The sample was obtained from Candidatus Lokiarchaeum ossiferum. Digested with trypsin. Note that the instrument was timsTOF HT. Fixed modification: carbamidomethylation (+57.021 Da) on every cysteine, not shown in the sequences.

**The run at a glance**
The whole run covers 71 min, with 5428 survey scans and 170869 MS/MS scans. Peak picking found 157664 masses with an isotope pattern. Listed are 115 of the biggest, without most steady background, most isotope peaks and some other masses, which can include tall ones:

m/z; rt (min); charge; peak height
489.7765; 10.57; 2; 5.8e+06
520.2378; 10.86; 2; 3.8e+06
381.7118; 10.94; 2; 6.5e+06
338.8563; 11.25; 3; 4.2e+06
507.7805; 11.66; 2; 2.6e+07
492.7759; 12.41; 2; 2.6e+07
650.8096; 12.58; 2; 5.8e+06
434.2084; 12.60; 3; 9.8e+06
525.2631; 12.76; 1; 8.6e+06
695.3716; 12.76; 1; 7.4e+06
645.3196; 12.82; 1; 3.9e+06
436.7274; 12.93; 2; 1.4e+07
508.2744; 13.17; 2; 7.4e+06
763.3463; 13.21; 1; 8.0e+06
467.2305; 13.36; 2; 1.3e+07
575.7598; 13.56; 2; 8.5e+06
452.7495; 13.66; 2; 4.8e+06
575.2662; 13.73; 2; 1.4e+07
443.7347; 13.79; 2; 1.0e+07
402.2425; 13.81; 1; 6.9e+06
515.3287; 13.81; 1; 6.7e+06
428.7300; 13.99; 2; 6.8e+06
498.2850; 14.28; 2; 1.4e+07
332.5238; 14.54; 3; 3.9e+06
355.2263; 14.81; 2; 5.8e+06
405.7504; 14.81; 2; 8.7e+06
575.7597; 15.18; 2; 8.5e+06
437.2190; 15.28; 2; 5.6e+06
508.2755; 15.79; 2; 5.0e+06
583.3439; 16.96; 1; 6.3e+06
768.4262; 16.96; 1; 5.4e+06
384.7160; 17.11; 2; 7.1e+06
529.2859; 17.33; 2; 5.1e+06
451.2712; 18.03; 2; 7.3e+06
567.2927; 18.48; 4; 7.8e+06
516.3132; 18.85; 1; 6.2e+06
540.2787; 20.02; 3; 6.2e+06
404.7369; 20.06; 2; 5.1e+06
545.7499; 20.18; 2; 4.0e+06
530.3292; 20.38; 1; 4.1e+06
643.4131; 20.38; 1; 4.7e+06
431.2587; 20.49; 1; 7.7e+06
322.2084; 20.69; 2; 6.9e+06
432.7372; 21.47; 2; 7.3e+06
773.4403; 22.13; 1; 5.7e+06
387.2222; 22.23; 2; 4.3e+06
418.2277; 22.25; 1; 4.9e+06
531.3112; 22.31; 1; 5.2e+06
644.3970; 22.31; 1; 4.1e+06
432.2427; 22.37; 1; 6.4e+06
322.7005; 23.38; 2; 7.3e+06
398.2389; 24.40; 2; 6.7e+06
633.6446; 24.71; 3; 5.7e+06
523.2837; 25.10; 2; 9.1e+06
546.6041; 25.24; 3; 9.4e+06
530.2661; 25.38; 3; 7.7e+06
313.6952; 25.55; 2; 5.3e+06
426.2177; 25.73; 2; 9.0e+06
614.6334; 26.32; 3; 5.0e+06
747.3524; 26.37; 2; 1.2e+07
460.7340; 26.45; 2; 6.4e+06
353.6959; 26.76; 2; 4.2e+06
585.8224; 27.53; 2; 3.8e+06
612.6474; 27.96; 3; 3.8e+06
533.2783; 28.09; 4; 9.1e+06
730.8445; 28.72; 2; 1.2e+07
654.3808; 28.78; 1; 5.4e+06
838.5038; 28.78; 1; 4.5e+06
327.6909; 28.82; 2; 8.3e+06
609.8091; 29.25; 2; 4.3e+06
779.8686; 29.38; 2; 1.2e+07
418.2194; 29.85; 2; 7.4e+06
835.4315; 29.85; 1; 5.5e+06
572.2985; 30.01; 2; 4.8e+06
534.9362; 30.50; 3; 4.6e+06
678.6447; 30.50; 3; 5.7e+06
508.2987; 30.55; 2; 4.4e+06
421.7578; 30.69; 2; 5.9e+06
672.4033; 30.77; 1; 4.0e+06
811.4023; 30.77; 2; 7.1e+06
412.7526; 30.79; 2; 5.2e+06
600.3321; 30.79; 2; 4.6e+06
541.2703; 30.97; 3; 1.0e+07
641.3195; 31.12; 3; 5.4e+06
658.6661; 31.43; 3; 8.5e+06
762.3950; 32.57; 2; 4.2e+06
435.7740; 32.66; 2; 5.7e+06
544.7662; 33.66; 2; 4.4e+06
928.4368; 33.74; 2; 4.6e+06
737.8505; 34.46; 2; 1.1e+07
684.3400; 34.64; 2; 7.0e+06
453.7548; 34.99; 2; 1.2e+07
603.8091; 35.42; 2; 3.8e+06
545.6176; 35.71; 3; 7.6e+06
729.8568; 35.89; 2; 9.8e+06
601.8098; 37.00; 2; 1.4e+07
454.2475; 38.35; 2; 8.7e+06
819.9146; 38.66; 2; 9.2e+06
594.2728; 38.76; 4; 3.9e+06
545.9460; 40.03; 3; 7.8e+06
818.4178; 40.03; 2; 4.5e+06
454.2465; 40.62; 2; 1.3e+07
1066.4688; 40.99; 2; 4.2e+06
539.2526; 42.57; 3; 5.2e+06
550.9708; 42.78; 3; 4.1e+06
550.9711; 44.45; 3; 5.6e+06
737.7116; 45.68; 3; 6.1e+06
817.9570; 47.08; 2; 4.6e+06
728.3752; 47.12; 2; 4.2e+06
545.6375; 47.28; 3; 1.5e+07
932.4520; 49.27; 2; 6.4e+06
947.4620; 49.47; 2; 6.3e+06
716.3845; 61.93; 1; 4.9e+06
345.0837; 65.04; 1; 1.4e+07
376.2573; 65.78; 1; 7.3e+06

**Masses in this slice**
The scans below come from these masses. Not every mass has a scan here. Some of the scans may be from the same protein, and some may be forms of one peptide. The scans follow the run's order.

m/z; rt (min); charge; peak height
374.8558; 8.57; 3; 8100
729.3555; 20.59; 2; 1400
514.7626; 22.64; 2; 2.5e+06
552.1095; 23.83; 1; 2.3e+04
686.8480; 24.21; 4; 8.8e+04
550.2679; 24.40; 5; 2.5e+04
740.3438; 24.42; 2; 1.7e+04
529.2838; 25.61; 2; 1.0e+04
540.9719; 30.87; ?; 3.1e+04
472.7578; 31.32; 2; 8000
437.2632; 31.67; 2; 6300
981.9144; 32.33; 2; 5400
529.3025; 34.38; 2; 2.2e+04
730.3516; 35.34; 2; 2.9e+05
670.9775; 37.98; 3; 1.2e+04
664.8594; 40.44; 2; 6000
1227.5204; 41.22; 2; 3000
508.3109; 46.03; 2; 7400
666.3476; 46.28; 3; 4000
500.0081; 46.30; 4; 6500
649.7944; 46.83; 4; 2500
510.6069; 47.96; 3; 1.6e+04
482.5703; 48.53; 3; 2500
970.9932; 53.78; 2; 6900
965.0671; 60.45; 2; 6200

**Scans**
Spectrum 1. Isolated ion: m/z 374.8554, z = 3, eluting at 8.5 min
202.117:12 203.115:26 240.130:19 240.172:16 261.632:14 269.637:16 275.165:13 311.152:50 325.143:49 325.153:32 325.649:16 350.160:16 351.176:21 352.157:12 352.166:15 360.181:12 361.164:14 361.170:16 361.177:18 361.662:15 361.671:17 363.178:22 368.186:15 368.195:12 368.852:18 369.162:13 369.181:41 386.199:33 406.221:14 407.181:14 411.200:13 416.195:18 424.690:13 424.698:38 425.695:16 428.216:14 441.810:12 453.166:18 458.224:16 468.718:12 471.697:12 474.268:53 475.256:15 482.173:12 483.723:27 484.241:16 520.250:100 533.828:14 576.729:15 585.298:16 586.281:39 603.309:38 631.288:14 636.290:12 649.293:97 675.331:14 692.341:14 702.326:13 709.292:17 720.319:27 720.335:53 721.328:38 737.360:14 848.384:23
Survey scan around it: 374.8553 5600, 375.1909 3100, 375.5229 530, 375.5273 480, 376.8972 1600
Ions assigned: no assignments
ID: no reliable match

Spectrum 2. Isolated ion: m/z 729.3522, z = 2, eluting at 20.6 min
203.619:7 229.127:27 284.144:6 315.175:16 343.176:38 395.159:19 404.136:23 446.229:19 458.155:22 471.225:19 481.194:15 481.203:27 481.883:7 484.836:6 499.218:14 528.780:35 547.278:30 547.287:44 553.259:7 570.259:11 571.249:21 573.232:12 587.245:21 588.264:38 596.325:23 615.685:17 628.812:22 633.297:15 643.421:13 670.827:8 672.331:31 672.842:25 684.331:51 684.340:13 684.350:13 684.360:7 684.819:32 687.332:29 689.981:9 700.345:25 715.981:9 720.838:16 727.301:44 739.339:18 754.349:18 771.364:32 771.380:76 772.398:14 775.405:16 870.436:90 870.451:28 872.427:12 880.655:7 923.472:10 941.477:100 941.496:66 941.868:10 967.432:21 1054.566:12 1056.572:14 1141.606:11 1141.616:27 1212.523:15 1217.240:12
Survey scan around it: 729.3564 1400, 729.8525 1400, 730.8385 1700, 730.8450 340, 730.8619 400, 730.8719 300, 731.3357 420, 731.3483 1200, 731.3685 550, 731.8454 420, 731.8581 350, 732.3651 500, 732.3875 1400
Ions assigned:
- 446.229: y4
- 547.287: y5
- 684.340: y6
- 771.380: y7
- 870.436: y8
- 941.477: y9
- 1054.566: y10
- 1141.606: y11
- 628.812: y12 2+
- 672.331: y13 2+
- 404.136: b4
- 588.264: b6
- 687.332: b7
- 229.127: y2-NH3
- 754.349: y7-NH3
- 923.472: y9-H2O
- 499.218: b5-H2O
- 570.259: b6-H2O
- 633.297: b13-H2O 2+
- 720.838: precursor-NH3 2+
ID: NSDSLAVSHTAEAR
Chance of being right: 0.99
From: histidine kinase (NEF87_004821, A0ABY6HYC7)

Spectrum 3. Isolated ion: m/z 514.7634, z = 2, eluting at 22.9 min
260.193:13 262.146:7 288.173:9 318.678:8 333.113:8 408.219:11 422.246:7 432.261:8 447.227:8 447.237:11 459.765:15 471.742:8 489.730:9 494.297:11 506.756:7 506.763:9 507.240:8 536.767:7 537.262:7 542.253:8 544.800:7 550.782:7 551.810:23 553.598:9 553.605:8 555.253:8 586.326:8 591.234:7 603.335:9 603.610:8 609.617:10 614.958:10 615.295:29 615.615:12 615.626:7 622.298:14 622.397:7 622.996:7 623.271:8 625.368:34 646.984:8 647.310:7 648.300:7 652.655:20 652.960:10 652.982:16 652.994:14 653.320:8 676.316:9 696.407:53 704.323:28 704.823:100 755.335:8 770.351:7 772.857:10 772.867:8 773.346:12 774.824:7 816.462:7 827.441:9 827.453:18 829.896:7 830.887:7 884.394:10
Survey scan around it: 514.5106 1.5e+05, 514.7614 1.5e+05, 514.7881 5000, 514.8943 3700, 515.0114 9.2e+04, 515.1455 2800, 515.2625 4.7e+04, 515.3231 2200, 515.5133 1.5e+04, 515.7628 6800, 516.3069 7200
Ions assigned:
- 260.193: y2
- 625.368: y5
- 696.407: y6
- 827.441: y7
ID: SNMAIHDIK
Chance of being right: 0.90
From: PCI domain-containing protein (NEF87_003698, A0ABY6HV68)

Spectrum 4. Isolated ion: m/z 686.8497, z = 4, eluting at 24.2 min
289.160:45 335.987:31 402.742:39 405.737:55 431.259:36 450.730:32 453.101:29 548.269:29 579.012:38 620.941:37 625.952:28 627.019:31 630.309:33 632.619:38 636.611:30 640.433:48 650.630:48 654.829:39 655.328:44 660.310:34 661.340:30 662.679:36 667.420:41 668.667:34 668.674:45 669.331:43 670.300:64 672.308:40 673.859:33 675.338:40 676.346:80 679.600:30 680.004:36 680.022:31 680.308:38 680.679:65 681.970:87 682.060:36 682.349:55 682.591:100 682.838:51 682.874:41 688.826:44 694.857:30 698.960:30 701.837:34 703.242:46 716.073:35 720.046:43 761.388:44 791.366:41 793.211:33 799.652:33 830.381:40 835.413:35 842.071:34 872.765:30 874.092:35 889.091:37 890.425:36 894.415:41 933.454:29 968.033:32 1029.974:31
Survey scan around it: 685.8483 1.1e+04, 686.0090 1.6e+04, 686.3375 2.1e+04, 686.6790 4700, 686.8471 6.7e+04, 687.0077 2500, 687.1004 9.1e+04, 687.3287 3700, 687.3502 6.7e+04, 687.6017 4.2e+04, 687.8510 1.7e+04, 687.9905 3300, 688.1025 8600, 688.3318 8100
Ions assigned: no assignments
ID: unknown

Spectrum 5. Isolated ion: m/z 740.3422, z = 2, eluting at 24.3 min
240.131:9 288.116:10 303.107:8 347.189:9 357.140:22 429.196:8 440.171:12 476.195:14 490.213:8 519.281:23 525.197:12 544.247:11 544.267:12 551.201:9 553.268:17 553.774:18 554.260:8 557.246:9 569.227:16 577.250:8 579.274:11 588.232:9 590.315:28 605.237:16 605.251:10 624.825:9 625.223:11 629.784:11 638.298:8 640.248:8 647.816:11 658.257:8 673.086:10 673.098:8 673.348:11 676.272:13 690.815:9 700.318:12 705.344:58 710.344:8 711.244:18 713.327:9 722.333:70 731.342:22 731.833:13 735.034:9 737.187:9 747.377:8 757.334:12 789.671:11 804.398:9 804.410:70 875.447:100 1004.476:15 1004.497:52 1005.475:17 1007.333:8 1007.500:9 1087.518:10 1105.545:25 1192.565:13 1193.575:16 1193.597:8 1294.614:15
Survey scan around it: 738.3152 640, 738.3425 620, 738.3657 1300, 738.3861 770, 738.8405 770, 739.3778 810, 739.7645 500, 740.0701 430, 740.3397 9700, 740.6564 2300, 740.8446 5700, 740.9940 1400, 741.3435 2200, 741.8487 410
Ions assigned:
- 347.189: y3
- 519.281: y5
- 590.315: y6
- 705.344: y7
- 804.410: y8
- 875.447: y9
- 1004.497: y10
- 1105.545: y11
- 553.268: y11 2+
- 1192.565: y12
- 288.116: b3
- 476.195: b5
- 605.237: b6
- 676.272: b7
- 1087.518: y11-H2O
- 544.267: y11-H2O 2+
- 638.298: y13-H2O 2+
- 357.140: b4-H2O
- 658.257: b7-H2O
- 757.334: b8-H2O
- 731.342: precursor-H2O 2+
- 731.833: precursor-NH3 2+
- 553.774: y11 2+ isotope
- 1193.575: y12 isotope
ID: GETSTEAVDAATAEK
Chance of being right: 0.75

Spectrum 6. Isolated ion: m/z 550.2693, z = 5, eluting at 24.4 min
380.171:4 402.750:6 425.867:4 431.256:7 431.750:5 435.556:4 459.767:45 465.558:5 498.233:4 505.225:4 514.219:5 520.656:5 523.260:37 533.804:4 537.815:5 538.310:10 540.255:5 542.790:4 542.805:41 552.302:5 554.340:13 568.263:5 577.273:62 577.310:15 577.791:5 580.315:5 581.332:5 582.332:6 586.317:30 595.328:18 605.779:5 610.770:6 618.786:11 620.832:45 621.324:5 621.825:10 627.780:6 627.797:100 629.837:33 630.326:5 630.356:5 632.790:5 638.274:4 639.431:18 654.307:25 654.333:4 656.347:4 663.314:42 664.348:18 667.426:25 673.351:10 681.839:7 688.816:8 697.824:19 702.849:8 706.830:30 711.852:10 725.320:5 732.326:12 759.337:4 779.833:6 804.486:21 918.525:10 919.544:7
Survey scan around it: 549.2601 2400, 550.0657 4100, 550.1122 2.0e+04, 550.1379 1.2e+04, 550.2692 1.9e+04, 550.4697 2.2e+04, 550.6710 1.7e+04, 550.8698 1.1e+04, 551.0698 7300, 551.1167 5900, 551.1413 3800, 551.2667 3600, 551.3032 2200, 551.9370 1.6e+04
Ions assigned:
- 523.260: y4
- 725.320: y6
- 498.233: y8 2+
- 577.273: y10 2+
- 627.797: y11 2+
- 779.833: y14 2+
- 554.340: b5
- 667.426: b6
- 804.486: b7
- 402.750: b7 2+
- 431.256: b8 2+
- 918.525: b9
- 459.767: b9 2+
- 595.328: b12 2+
- 540.255: y9-NH3 2+
- 568.263: y10-H2O 2+
- 618.786: y11-H2O 2+
- 542.805: b11-H2O 2+
- 586.317: b12-H2O 2+
- 639.431: a6
ID: RVLGQLHGGPSSCSGTGTNRSDQYGR
Chance of being right: 0.40

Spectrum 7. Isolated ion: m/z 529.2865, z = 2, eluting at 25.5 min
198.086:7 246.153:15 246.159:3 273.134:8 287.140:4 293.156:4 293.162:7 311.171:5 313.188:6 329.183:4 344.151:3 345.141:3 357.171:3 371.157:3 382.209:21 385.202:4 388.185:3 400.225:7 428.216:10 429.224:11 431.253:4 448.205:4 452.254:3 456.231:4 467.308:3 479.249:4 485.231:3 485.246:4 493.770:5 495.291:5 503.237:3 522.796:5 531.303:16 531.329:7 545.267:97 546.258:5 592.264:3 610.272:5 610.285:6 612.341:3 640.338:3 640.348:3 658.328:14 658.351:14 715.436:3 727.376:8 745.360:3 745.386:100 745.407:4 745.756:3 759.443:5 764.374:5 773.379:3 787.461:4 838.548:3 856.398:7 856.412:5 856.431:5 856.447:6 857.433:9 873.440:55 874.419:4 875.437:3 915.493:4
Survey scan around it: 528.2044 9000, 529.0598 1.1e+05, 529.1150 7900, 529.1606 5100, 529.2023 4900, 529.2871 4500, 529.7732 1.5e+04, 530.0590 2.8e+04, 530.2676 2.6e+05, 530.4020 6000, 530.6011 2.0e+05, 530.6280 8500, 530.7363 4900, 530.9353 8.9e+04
Ions assigned:
- 246.153: y2
- 545.267: y5
- 273.134: y5 2+
- 658.351: y6
- 745.386: y7
- 873.440: y8
- 493.770: y9 2+
- 313.188: b3
- 400.225: b4
- 344.151: y3-NH3
- 640.338: y6-H2O
- 727.376: y7-H2O
- 856.412: y8-NH3
- 428.216: y8-H2O 2+
- 485.246: y9-NH3 2+
- 382.209: b4-H2O
- 495.291: b5-H2O
- 311.171: internal IQS-H2O
- 329.183: internal IQS
- 371.157: internal PSDA
ID: AIQSLPSDAR
Chance of being right: 0.99
From: PCI domain-containing protein (NEF87_003698, A0ABY6HV68)

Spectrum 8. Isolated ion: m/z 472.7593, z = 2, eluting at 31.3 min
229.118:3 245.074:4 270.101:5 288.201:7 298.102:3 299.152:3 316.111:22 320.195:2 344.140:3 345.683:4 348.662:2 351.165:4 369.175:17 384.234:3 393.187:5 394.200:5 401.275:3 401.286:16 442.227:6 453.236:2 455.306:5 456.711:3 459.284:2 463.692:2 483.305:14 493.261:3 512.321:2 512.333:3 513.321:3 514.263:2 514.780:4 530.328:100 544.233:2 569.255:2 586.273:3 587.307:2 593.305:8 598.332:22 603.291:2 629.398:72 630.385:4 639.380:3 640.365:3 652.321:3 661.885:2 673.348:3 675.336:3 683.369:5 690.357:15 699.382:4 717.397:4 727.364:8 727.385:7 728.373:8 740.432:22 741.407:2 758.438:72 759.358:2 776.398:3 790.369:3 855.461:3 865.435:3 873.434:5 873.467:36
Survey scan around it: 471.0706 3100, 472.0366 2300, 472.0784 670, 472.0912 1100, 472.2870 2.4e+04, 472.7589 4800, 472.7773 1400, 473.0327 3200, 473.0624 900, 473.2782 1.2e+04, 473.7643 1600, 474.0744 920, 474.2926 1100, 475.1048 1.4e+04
Ions assigned:
- 288.201: y2
- 401.286: y3
- 530.328: y4
- 629.398: y5
- 758.438: y6
- 873.467: y7
- 316.111: b3
- 544.233: b5
- 512.321: y4-H2O
- 740.432: y6-H2O
- 741.407: y6-NH3
- 855.461: y7-H2O
- 298.102: b3-H2O
- 229.118: internal EV
- 245.074: internal DE
ID: ADEVEIIR
Chance of being right: 0.99
From: 3-isopropylmalate dehydratase large subunit (NEF87_000074, A0ABY6HMI2)

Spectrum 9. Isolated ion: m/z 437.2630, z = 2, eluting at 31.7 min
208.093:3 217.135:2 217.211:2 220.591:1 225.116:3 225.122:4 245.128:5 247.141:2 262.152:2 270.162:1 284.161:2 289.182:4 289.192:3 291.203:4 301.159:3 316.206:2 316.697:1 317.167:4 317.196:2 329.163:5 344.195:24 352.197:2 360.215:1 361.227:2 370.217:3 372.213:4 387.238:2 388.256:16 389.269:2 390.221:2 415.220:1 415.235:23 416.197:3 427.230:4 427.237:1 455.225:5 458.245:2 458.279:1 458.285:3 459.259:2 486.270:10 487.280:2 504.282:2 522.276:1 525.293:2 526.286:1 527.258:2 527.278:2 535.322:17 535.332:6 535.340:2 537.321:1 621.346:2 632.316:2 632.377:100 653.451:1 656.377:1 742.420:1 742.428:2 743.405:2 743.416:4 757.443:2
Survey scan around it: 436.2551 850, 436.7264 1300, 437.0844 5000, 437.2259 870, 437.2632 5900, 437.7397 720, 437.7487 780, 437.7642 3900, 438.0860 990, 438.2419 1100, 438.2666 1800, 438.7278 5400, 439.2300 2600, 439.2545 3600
Ions assigned:
- 289.192: y3
- 388.256: y4
- 535.322: y5
- 632.377: y6
- 316.697: y6 2+
- 486.270: b4
- 656.377: b6
- 743.405: y7-NH3
- 372.213: y7-NH3 2+
- 225.122: b2-NH3
- 458.279: a4
- 217.135: internal PF-CO
- 245.128: internal PF
- 344.195: internal PFV
- 415.235: internal PFVA
ID: LQPFVAAK
Chance of being right: 0.95
From: 3-isopropylmalate dehydratase large subunit (NEF87_000074, A0ABY6HMI2)

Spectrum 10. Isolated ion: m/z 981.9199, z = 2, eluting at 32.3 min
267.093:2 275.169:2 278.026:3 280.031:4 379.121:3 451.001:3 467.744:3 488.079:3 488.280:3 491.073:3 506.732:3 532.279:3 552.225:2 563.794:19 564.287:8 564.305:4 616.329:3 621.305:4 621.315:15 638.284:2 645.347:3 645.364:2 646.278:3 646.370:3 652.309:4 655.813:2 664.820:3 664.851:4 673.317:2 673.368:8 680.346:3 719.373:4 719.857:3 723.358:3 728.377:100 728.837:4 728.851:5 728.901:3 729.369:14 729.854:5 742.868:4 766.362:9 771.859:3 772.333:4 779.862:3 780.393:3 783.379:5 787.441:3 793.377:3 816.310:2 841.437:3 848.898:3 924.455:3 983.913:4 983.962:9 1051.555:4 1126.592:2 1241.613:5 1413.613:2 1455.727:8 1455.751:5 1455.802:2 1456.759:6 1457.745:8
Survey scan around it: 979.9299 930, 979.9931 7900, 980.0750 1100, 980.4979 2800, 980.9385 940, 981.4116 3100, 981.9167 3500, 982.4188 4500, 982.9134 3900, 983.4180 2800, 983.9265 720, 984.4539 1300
Ions assigned: no assignments
ID: no peptide assigned

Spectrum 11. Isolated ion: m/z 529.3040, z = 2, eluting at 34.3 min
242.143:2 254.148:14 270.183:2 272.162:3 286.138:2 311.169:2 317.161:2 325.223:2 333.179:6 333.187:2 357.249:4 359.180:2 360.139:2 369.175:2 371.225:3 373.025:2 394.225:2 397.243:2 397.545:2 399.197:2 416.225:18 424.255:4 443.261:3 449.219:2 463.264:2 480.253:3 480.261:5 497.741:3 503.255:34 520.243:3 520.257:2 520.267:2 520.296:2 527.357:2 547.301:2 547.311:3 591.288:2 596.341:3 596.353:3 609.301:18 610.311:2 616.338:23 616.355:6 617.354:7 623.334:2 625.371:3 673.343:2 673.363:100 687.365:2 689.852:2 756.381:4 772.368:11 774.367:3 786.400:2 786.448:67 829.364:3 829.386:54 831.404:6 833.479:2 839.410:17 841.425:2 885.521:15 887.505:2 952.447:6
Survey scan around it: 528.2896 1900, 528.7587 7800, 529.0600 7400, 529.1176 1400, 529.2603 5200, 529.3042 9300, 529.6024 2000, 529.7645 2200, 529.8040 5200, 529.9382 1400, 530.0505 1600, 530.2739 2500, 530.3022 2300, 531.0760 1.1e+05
Ions assigned:
- 416.225: y4
- 503.255: y5
- 616.338: y6
- 673.363: y7
- 786.448: y8
- 885.521: y9
- 443.261: y9 2+
- 272.162: b3
- 399.197: y4-NH3
- 254.148: b3-H2O
- 424.255: b5-H2O
- 520.296: precursor-H2O 2+
- 270.183: internal VLG
ID: ATVLGISPGSR
Chance of being right: 0.99
From: 3-isopropylmalate dehydratase large subunit (NEF87_000074, A0ABY6HMI2)

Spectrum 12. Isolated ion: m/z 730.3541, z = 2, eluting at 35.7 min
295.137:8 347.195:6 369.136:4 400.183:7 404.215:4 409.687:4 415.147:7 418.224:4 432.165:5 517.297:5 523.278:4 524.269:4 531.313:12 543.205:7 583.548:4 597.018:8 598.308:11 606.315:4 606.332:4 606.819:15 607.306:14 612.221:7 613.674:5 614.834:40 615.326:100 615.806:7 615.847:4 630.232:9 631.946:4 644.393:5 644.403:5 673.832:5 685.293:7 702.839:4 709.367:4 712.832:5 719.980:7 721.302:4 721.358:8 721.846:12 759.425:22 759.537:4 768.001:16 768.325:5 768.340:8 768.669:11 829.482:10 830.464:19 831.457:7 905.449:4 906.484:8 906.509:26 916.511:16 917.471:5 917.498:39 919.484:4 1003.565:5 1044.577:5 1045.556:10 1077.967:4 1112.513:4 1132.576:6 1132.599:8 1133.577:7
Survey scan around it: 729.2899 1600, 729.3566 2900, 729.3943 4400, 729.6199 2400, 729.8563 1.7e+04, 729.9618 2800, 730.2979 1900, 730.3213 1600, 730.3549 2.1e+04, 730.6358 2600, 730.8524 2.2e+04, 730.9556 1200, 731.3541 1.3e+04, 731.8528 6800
Ions assigned: no assignments
ID: no confident match
Several fragments fit a peptide of similar m/z: DDPSQSANLLAEAK, charge 2, m/z 729.85; its peaks: y3 347.195, b4 415.147, y5 531.313, b5 543.205, b6 630.232, y8 829.482, y9 916.511

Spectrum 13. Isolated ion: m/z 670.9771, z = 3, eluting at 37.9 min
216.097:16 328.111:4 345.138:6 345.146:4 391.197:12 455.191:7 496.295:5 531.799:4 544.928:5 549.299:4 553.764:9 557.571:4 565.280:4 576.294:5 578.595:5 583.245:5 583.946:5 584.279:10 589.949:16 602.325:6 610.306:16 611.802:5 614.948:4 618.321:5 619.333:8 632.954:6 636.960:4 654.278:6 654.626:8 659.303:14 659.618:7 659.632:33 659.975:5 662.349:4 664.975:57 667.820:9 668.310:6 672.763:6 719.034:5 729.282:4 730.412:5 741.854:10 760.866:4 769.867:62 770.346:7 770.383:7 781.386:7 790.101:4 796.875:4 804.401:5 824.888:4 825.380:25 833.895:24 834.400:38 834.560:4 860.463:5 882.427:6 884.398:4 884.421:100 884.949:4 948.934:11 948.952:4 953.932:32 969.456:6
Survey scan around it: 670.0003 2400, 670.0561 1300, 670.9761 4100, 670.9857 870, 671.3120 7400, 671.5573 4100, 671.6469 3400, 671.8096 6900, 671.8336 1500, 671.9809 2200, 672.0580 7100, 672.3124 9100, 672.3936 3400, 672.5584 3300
Ions assigned:
- 391.197: y3
- 618.321: y5
- 781.386: y6
- 882.427: y7
- 969.456: y8
- 553.764: y9 2+
- 610.306: y10 2+
- 667.820: y11 2+
- 769.867: y13 2+
- 833.895: y14 2+
- 884.421: y15 2+
- 589.949: y15 3+
- 948.934: y16 2+
- 345.138: b3
- 659.303: y11-NH3 2+
- 760.866: y13-H2O 2+
- 824.888: y14-H2O 2+
- 825.380: y14-NH3 2+
- 328.111: b3-NH3
- 455.191: b4-H2O
- 216.097: a2
- 664.975: precursor-H2O 3+
- 834.400: y14 2+ isotope
ID: NETQGFDIHSTYNLSER
Chance of being right: 0.99
From: 3-isopropylmalate dehydratase large subunit (NEF87_000074, A0ABY6HMI2)

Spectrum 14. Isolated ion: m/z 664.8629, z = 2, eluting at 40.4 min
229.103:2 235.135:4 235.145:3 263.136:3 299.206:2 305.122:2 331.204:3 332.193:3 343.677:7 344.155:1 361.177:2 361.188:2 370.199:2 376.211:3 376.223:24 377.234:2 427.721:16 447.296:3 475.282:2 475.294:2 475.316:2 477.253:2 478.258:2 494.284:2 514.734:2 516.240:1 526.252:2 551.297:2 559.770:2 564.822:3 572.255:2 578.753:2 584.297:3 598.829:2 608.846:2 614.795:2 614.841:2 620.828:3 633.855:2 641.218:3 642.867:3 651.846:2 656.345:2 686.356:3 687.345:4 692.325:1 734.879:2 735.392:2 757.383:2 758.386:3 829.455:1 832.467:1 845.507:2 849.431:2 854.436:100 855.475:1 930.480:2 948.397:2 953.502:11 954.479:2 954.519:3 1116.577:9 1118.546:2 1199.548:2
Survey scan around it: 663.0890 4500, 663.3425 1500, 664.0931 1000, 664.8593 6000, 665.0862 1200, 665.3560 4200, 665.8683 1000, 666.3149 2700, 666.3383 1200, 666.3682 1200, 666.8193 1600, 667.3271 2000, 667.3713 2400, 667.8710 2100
Ions assigned:
- 361.188: y3
- 686.356: y6
- 343.677: y6 2+
- 757.383: y7
- 854.436: y8
- 427.721: y8 2+
- 953.502: y9
- 477.253: y9 2+
- 1116.577: y10
- 376.223: b3
- 475.294: b4
- 344.155: y3-NH3
- 447.296: a4
- 656.345: precursor-NH3 2+
ID: LVYVPAPEVEGR
Chance of being right: 0.99
From: VCP-like ATPase (NEF87_005018, A0ABY6HYW3)

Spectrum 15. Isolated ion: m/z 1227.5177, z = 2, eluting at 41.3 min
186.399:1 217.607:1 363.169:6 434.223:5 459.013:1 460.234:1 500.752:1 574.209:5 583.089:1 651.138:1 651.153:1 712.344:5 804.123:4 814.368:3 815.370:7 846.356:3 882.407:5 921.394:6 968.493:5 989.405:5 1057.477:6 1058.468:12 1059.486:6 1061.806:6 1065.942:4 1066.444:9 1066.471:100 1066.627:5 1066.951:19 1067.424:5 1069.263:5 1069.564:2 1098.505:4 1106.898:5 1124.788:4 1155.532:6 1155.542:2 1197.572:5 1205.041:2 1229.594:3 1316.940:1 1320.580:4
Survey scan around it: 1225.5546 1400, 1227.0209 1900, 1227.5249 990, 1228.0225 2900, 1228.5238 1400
Ions assigned: no assignments
ID: unknown

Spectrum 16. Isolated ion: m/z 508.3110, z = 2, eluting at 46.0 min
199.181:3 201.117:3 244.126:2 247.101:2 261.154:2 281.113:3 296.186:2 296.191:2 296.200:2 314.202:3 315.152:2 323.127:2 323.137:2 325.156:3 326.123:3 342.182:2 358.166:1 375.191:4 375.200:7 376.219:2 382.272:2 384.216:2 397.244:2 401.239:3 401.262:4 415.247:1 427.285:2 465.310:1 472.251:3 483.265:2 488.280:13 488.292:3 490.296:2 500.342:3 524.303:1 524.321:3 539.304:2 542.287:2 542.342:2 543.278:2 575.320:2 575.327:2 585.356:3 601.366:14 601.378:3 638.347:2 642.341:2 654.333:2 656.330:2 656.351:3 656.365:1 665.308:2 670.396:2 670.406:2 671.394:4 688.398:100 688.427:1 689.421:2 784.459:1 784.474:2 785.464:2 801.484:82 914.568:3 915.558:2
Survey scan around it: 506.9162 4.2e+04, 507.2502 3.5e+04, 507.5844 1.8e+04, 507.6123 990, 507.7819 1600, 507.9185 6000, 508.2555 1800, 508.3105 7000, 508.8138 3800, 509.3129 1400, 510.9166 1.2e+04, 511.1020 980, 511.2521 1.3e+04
Ions assigned:
- 261.154: y2
- 488.280: y4
- 601.366: y5
- 688.398: y6
- 801.484: y7
- 401.239: y7 2+
- 914.568: y8
- 415.247: b4
- 244.126: y2-NH3
- 670.396: y6-H2O
- 784.459: y7-NH3
- 397.244: b4-H2O
ID: TIISINLNK
Chance of being right: 0.95
From: Polysaccharide biosynthesis protein (NEF87_004264, A0ABY6HWS5)

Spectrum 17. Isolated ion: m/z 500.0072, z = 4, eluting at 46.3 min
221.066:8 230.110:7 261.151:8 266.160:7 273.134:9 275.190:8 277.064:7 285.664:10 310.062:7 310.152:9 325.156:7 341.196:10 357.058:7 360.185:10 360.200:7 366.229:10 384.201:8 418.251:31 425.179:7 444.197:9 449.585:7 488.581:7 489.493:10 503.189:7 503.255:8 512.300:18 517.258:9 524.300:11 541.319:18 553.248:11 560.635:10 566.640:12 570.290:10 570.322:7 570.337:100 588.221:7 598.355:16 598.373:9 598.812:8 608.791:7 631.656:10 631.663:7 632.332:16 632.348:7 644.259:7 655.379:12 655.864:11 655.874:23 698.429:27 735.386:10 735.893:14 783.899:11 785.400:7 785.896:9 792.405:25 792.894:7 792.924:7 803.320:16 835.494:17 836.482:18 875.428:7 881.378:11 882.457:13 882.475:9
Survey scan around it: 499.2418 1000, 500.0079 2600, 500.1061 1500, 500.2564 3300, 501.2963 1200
Ions assigned:
- 360.200: y3
- 570.337: y5
- 698.429: y6
- 835.494: y7
- 418.251: y7 2+
- 541.319: y9 2+
- 655.379: y11 2+
- 735.386: y12 2+
- 792.405: y13 2+
- 803.320: b6
- 783.899: y13-NH3 2+
- 273.134: a2
- 384.201: internal FVH
- 512.300: internal FVHK
- 735.893: y12 2+ isotope
ID: NWLNCDLFVHKPINAR
Chance of being right: 0.99
From: Response regulator (NEF87_001210, A0ABY6HN35)

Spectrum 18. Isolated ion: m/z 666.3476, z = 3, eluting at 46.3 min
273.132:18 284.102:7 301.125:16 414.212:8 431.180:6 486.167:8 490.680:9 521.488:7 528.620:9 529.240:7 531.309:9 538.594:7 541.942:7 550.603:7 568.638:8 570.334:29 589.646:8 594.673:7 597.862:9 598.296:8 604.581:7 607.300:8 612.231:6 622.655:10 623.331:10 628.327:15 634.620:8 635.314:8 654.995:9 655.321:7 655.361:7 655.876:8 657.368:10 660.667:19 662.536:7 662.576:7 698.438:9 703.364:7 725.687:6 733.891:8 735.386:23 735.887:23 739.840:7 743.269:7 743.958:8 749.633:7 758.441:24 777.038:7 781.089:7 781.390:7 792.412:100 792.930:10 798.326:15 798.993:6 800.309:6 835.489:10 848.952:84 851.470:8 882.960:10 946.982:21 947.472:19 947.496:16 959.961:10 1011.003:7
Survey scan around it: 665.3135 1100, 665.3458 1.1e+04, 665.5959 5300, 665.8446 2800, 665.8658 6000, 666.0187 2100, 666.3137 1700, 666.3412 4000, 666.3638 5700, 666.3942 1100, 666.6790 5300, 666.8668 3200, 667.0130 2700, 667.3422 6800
The same neutral mass as scan 17, in a different charge state and at about the same time. Recurring here: that scan's y5, y6, y7, y12 2+ and y13 2+.
Ions assigned:
- 570.334: y5
- 698.438: y6
- 835.489: y7
- 597.862: y10 2+
- 655.361: y11 2+
- 735.386: y12 2+
- 792.412: y13 2+
- 848.952: y14 2+
- 628.327: y15 3+
- 301.125: b2
- 414.212: b3
- 284.102: b2-NH3
- 273.132: a2
- 660.667: precursor-NH3 3+
- 735.887: y12 2+ isotope
ID: NWLNCDLFVHKPINAR
Chance of being right: 0.99
From: Response regulator (NEF87_001210, A0ABY6HN35)

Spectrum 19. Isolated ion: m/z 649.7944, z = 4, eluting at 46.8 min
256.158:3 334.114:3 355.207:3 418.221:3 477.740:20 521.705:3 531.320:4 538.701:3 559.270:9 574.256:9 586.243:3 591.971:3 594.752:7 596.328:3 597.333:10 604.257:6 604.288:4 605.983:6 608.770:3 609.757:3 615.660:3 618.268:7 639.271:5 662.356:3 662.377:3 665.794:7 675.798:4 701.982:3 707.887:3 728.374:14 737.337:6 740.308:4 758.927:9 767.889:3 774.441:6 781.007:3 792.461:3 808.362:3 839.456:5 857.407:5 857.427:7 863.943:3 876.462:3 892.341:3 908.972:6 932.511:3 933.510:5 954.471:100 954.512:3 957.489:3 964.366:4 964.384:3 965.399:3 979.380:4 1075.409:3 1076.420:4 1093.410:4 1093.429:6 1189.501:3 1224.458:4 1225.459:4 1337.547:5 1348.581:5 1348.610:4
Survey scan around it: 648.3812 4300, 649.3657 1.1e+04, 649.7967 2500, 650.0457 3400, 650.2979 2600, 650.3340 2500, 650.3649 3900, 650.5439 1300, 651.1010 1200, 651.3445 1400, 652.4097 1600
Ions assigned:
- 355.207: y3
- 597.333: y5
- 728.374: y6
- 857.427: y7
- 954.471: y8
- 477.740: y8 2+
- 559.270: y9 2+
- 781.007: y19 3+
- 574.256: b10 2+
- 1348.581: b12
- 740.308: b13 2+
- 608.770: b11-H2O 2+
- 665.794: b12-H2O 2+
ID: AAIEGEHYEFSNMYPEMLEHAK
Chance of being right: 0.90
From: Rubrerythrin (NEF87_000310, A0ABY6HKI0)

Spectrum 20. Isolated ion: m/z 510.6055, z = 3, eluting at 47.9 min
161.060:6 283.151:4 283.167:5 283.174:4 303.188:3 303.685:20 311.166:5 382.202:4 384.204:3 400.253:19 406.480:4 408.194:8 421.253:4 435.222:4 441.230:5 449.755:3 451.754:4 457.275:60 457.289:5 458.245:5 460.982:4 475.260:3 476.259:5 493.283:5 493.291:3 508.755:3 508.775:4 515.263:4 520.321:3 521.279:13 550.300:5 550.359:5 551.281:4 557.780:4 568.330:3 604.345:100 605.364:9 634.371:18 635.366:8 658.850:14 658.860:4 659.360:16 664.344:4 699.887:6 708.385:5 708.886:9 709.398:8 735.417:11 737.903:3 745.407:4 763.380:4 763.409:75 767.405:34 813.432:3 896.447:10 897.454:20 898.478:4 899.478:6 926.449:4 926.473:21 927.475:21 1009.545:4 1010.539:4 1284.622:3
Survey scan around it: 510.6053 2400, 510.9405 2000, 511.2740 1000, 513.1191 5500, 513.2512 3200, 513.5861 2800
Ions assigned:
- 400.253: y4
- 457.275: y5
- 604.345: y6
- 767.405: y7
- 384.204: y7 2+
- 896.447: y8
- 1009.545: y9
- 658.850: y12 2+
- 708.385: y13 2+
- 408.194: b5
- 521.279: b6
- 634.371: b7
- 763.409: b8
- 382.202: b8 2+
- 926.473: b9
- 1284.622: b13
- 699.887: y13-NH3 2+
- 745.407: b8-H2O
- 493.283: a6
- 898.478: a9
- 421.253: internal GHIL
- 708.886: y13 2+ isotope
- 927.475: b9 isotope
ID: GGVGHILEYFGPGVK
Chance of being right: 0.99
From: 3-isopropylmalate dehydratase large subunit (NEF87_000074, A0ABY6HMI2)

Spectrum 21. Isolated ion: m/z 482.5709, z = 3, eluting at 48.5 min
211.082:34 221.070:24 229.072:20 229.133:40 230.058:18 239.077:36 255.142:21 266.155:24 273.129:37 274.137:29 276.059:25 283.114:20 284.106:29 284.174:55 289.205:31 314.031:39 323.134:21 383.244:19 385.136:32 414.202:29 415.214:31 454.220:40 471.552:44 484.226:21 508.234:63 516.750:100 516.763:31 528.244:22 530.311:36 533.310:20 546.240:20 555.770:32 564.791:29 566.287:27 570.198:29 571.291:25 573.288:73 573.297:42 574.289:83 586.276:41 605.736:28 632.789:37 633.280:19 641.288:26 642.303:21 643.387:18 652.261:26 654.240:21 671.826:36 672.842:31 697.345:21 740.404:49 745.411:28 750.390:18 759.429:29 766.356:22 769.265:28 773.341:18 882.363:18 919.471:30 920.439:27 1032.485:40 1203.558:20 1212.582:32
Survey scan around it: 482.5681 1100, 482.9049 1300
Ions assigned:
- 284.174: y2
- 383.244: y3
- 530.311: y4
- 643.387: y5
- 1032.485: y8
- 516.750: y8 2+
- 573.288: y9 2+
- 740.404: y6-H2O
- 508.234: y8-NH3 2+
- 283.114: b2-H2O
- 284.106: b2-NH3
- 641.288: b10-H2O 2+
ID: NWLNCDLFVHK
Chance of being right: 0.99
From: Response regulator (NEF87_001210, A0ABY6HN35)

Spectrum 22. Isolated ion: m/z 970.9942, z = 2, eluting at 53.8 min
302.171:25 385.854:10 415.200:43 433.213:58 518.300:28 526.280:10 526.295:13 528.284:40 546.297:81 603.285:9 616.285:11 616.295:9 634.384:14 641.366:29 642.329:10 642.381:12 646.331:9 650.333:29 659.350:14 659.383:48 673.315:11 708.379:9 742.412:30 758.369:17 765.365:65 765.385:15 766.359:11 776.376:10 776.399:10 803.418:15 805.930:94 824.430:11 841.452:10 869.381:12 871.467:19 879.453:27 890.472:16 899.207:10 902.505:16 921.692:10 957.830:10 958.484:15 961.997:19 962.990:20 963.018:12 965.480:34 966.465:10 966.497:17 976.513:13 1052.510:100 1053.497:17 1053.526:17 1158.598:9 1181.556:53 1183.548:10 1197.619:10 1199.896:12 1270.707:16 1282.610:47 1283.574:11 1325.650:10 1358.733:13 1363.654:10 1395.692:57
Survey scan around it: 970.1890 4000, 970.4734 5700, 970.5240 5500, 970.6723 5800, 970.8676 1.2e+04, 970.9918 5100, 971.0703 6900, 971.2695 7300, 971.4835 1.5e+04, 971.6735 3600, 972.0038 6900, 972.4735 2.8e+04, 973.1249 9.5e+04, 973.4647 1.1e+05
Ions assigned:
- 650.333: y6
- 765.365: y7
- 965.480: y9
- 1052.510: y10
- 1181.556: y11
- 1282.610: y12
- 1395.692: y13
- 302.171: b3
- 433.213: b4
- 546.297: b5
- 659.383: b6
- 976.513: b9
- 415.200: b4-H2O
- 528.284: b5-H2O
- 641.366: b6-H2O
- 742.412: b7-H2O
- 871.467: b8-H2O
- 958.484: b9-H2O
- 1158.598: b11-H2O
- 518.300: a5
- 961.997: precursor-H2O 2+
ID: SLTMILTESSIDSTDLSK
Chance of being right: 0.99
From: Uncharacterized protein (NEF87_002526, A0ABY6HRV2)

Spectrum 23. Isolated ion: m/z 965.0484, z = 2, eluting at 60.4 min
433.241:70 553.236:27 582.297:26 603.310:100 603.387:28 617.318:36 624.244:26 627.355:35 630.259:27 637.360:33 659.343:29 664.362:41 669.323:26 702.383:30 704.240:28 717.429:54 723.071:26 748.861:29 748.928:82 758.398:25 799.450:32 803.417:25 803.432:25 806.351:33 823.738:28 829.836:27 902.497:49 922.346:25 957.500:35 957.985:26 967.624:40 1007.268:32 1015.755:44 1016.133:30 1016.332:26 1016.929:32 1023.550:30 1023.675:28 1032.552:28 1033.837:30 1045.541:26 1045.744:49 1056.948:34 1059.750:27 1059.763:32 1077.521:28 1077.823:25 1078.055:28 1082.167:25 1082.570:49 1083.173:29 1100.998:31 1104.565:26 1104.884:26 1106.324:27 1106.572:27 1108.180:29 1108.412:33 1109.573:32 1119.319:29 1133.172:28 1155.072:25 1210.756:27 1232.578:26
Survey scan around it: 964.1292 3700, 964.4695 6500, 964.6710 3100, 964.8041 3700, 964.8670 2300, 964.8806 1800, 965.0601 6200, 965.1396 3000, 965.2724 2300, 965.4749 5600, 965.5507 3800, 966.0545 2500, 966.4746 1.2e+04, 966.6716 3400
Ions assigned:
- 603.387: y5
- 717.429: y6
- 748.928: y13 2+
- 799.450: y14 2+
- 433.241: b4
- 659.343: b6
ID: FLATPEQNVIVNFPVIK
Chance of being right: 0.90
From: Glutamate dehydrogenase (NEF87_004430, A0ABY6HX83)

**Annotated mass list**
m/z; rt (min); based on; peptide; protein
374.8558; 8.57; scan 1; not assigned; -
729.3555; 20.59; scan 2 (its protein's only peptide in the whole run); NSDSLAVSHTAEAR; histidine kinase (A0ABY6HYC7) (rests on one peptide)
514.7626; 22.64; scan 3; SNMAIHDIK; PCI domain-containing protein (A0ABY6HV68)
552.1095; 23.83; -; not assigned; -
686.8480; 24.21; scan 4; not assigned; -
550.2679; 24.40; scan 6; RVLGQLHGGPSSCSGTGTNRSDQYGR (only a guess); -
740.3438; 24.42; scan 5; GETSTEAVDAATAEK (uncertain); -
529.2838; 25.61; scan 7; AIQSLPSDAR; PCI domain-containing protein (A0ABY6HV68)
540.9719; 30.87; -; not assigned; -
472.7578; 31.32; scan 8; ADEVEIIR; 3-isopropylmalate dehydratase large subunit (A0ABY6HMI2)
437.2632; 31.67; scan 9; LQPFVAAK; 3-isopropylmalate dehydratase large subunit (A0ABY6HMI2)
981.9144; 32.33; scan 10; not assigned; -
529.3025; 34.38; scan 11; ATVLGISPGSR; 3-isopropylmalate dehydratase large subunit (A0ABY6HMI2)
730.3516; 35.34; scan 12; not assigned; -
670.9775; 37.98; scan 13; NETQGFDIHSTYNLSER; 3-isopropylmalate dehydratase large subunit (A0ABY6HMI2)
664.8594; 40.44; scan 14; LVYVPAPEVEGR; VCP-like ATPase (A0ABY6HYW3)
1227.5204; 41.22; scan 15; not assigned; -
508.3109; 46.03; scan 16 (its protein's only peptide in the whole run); TIISINLNK; Polysaccharide biosynthesis protein (A0ABY6HWS5) (rests on one peptide)
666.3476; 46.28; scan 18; NWLNCDLFVHKPINAR; Response regulator (A0ABY6HN35)
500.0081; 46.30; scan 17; NWLNCDLFVHKPINAR; Response regulator (A0ABY6HN35)
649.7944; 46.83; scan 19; AAIEGEHYEFSNMYPEMLEHAK; Rubrerythrin (A0ABY6HKI0)
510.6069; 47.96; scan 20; GGVGHILEYFGPGVK; 3-isopropylmalate dehydratase large subunit (A0ABY6HMI2)
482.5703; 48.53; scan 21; NWLNCDLFVHK; Response regulator (A0ABY6HN35)
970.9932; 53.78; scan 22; SLTMILTESSIDSTDLSK; Uncharacterized protein (A0ABY6HRV2)
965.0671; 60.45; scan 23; FLATPEQNVIVNFPVIK; Glutamate dehydrogenase (A0ABY6HX83)

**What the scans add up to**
- Scans 3 and 7: 2 peptides of PCI domain-containing protein (NEF87_003698, A0ABY6HV68). These scans cover residues 389-397 and 483-492 of its 697 residues.
- Scans 8, 9, 11, 13 and 20: 5 peptides of 3-isopropylmalate dehydratase large subunit (NEF87_000074, A0ABY6HMI2). These scans cover residues 196-203, 217-231, 351-361, 474-481 and 644-660 of its 675 residues.
- Scans 17, 18 and 21: 2 peptides of Response regulator (NEF87_001210, A0ABY6HN35). These scans cover residues 108-123 of its 152 residues.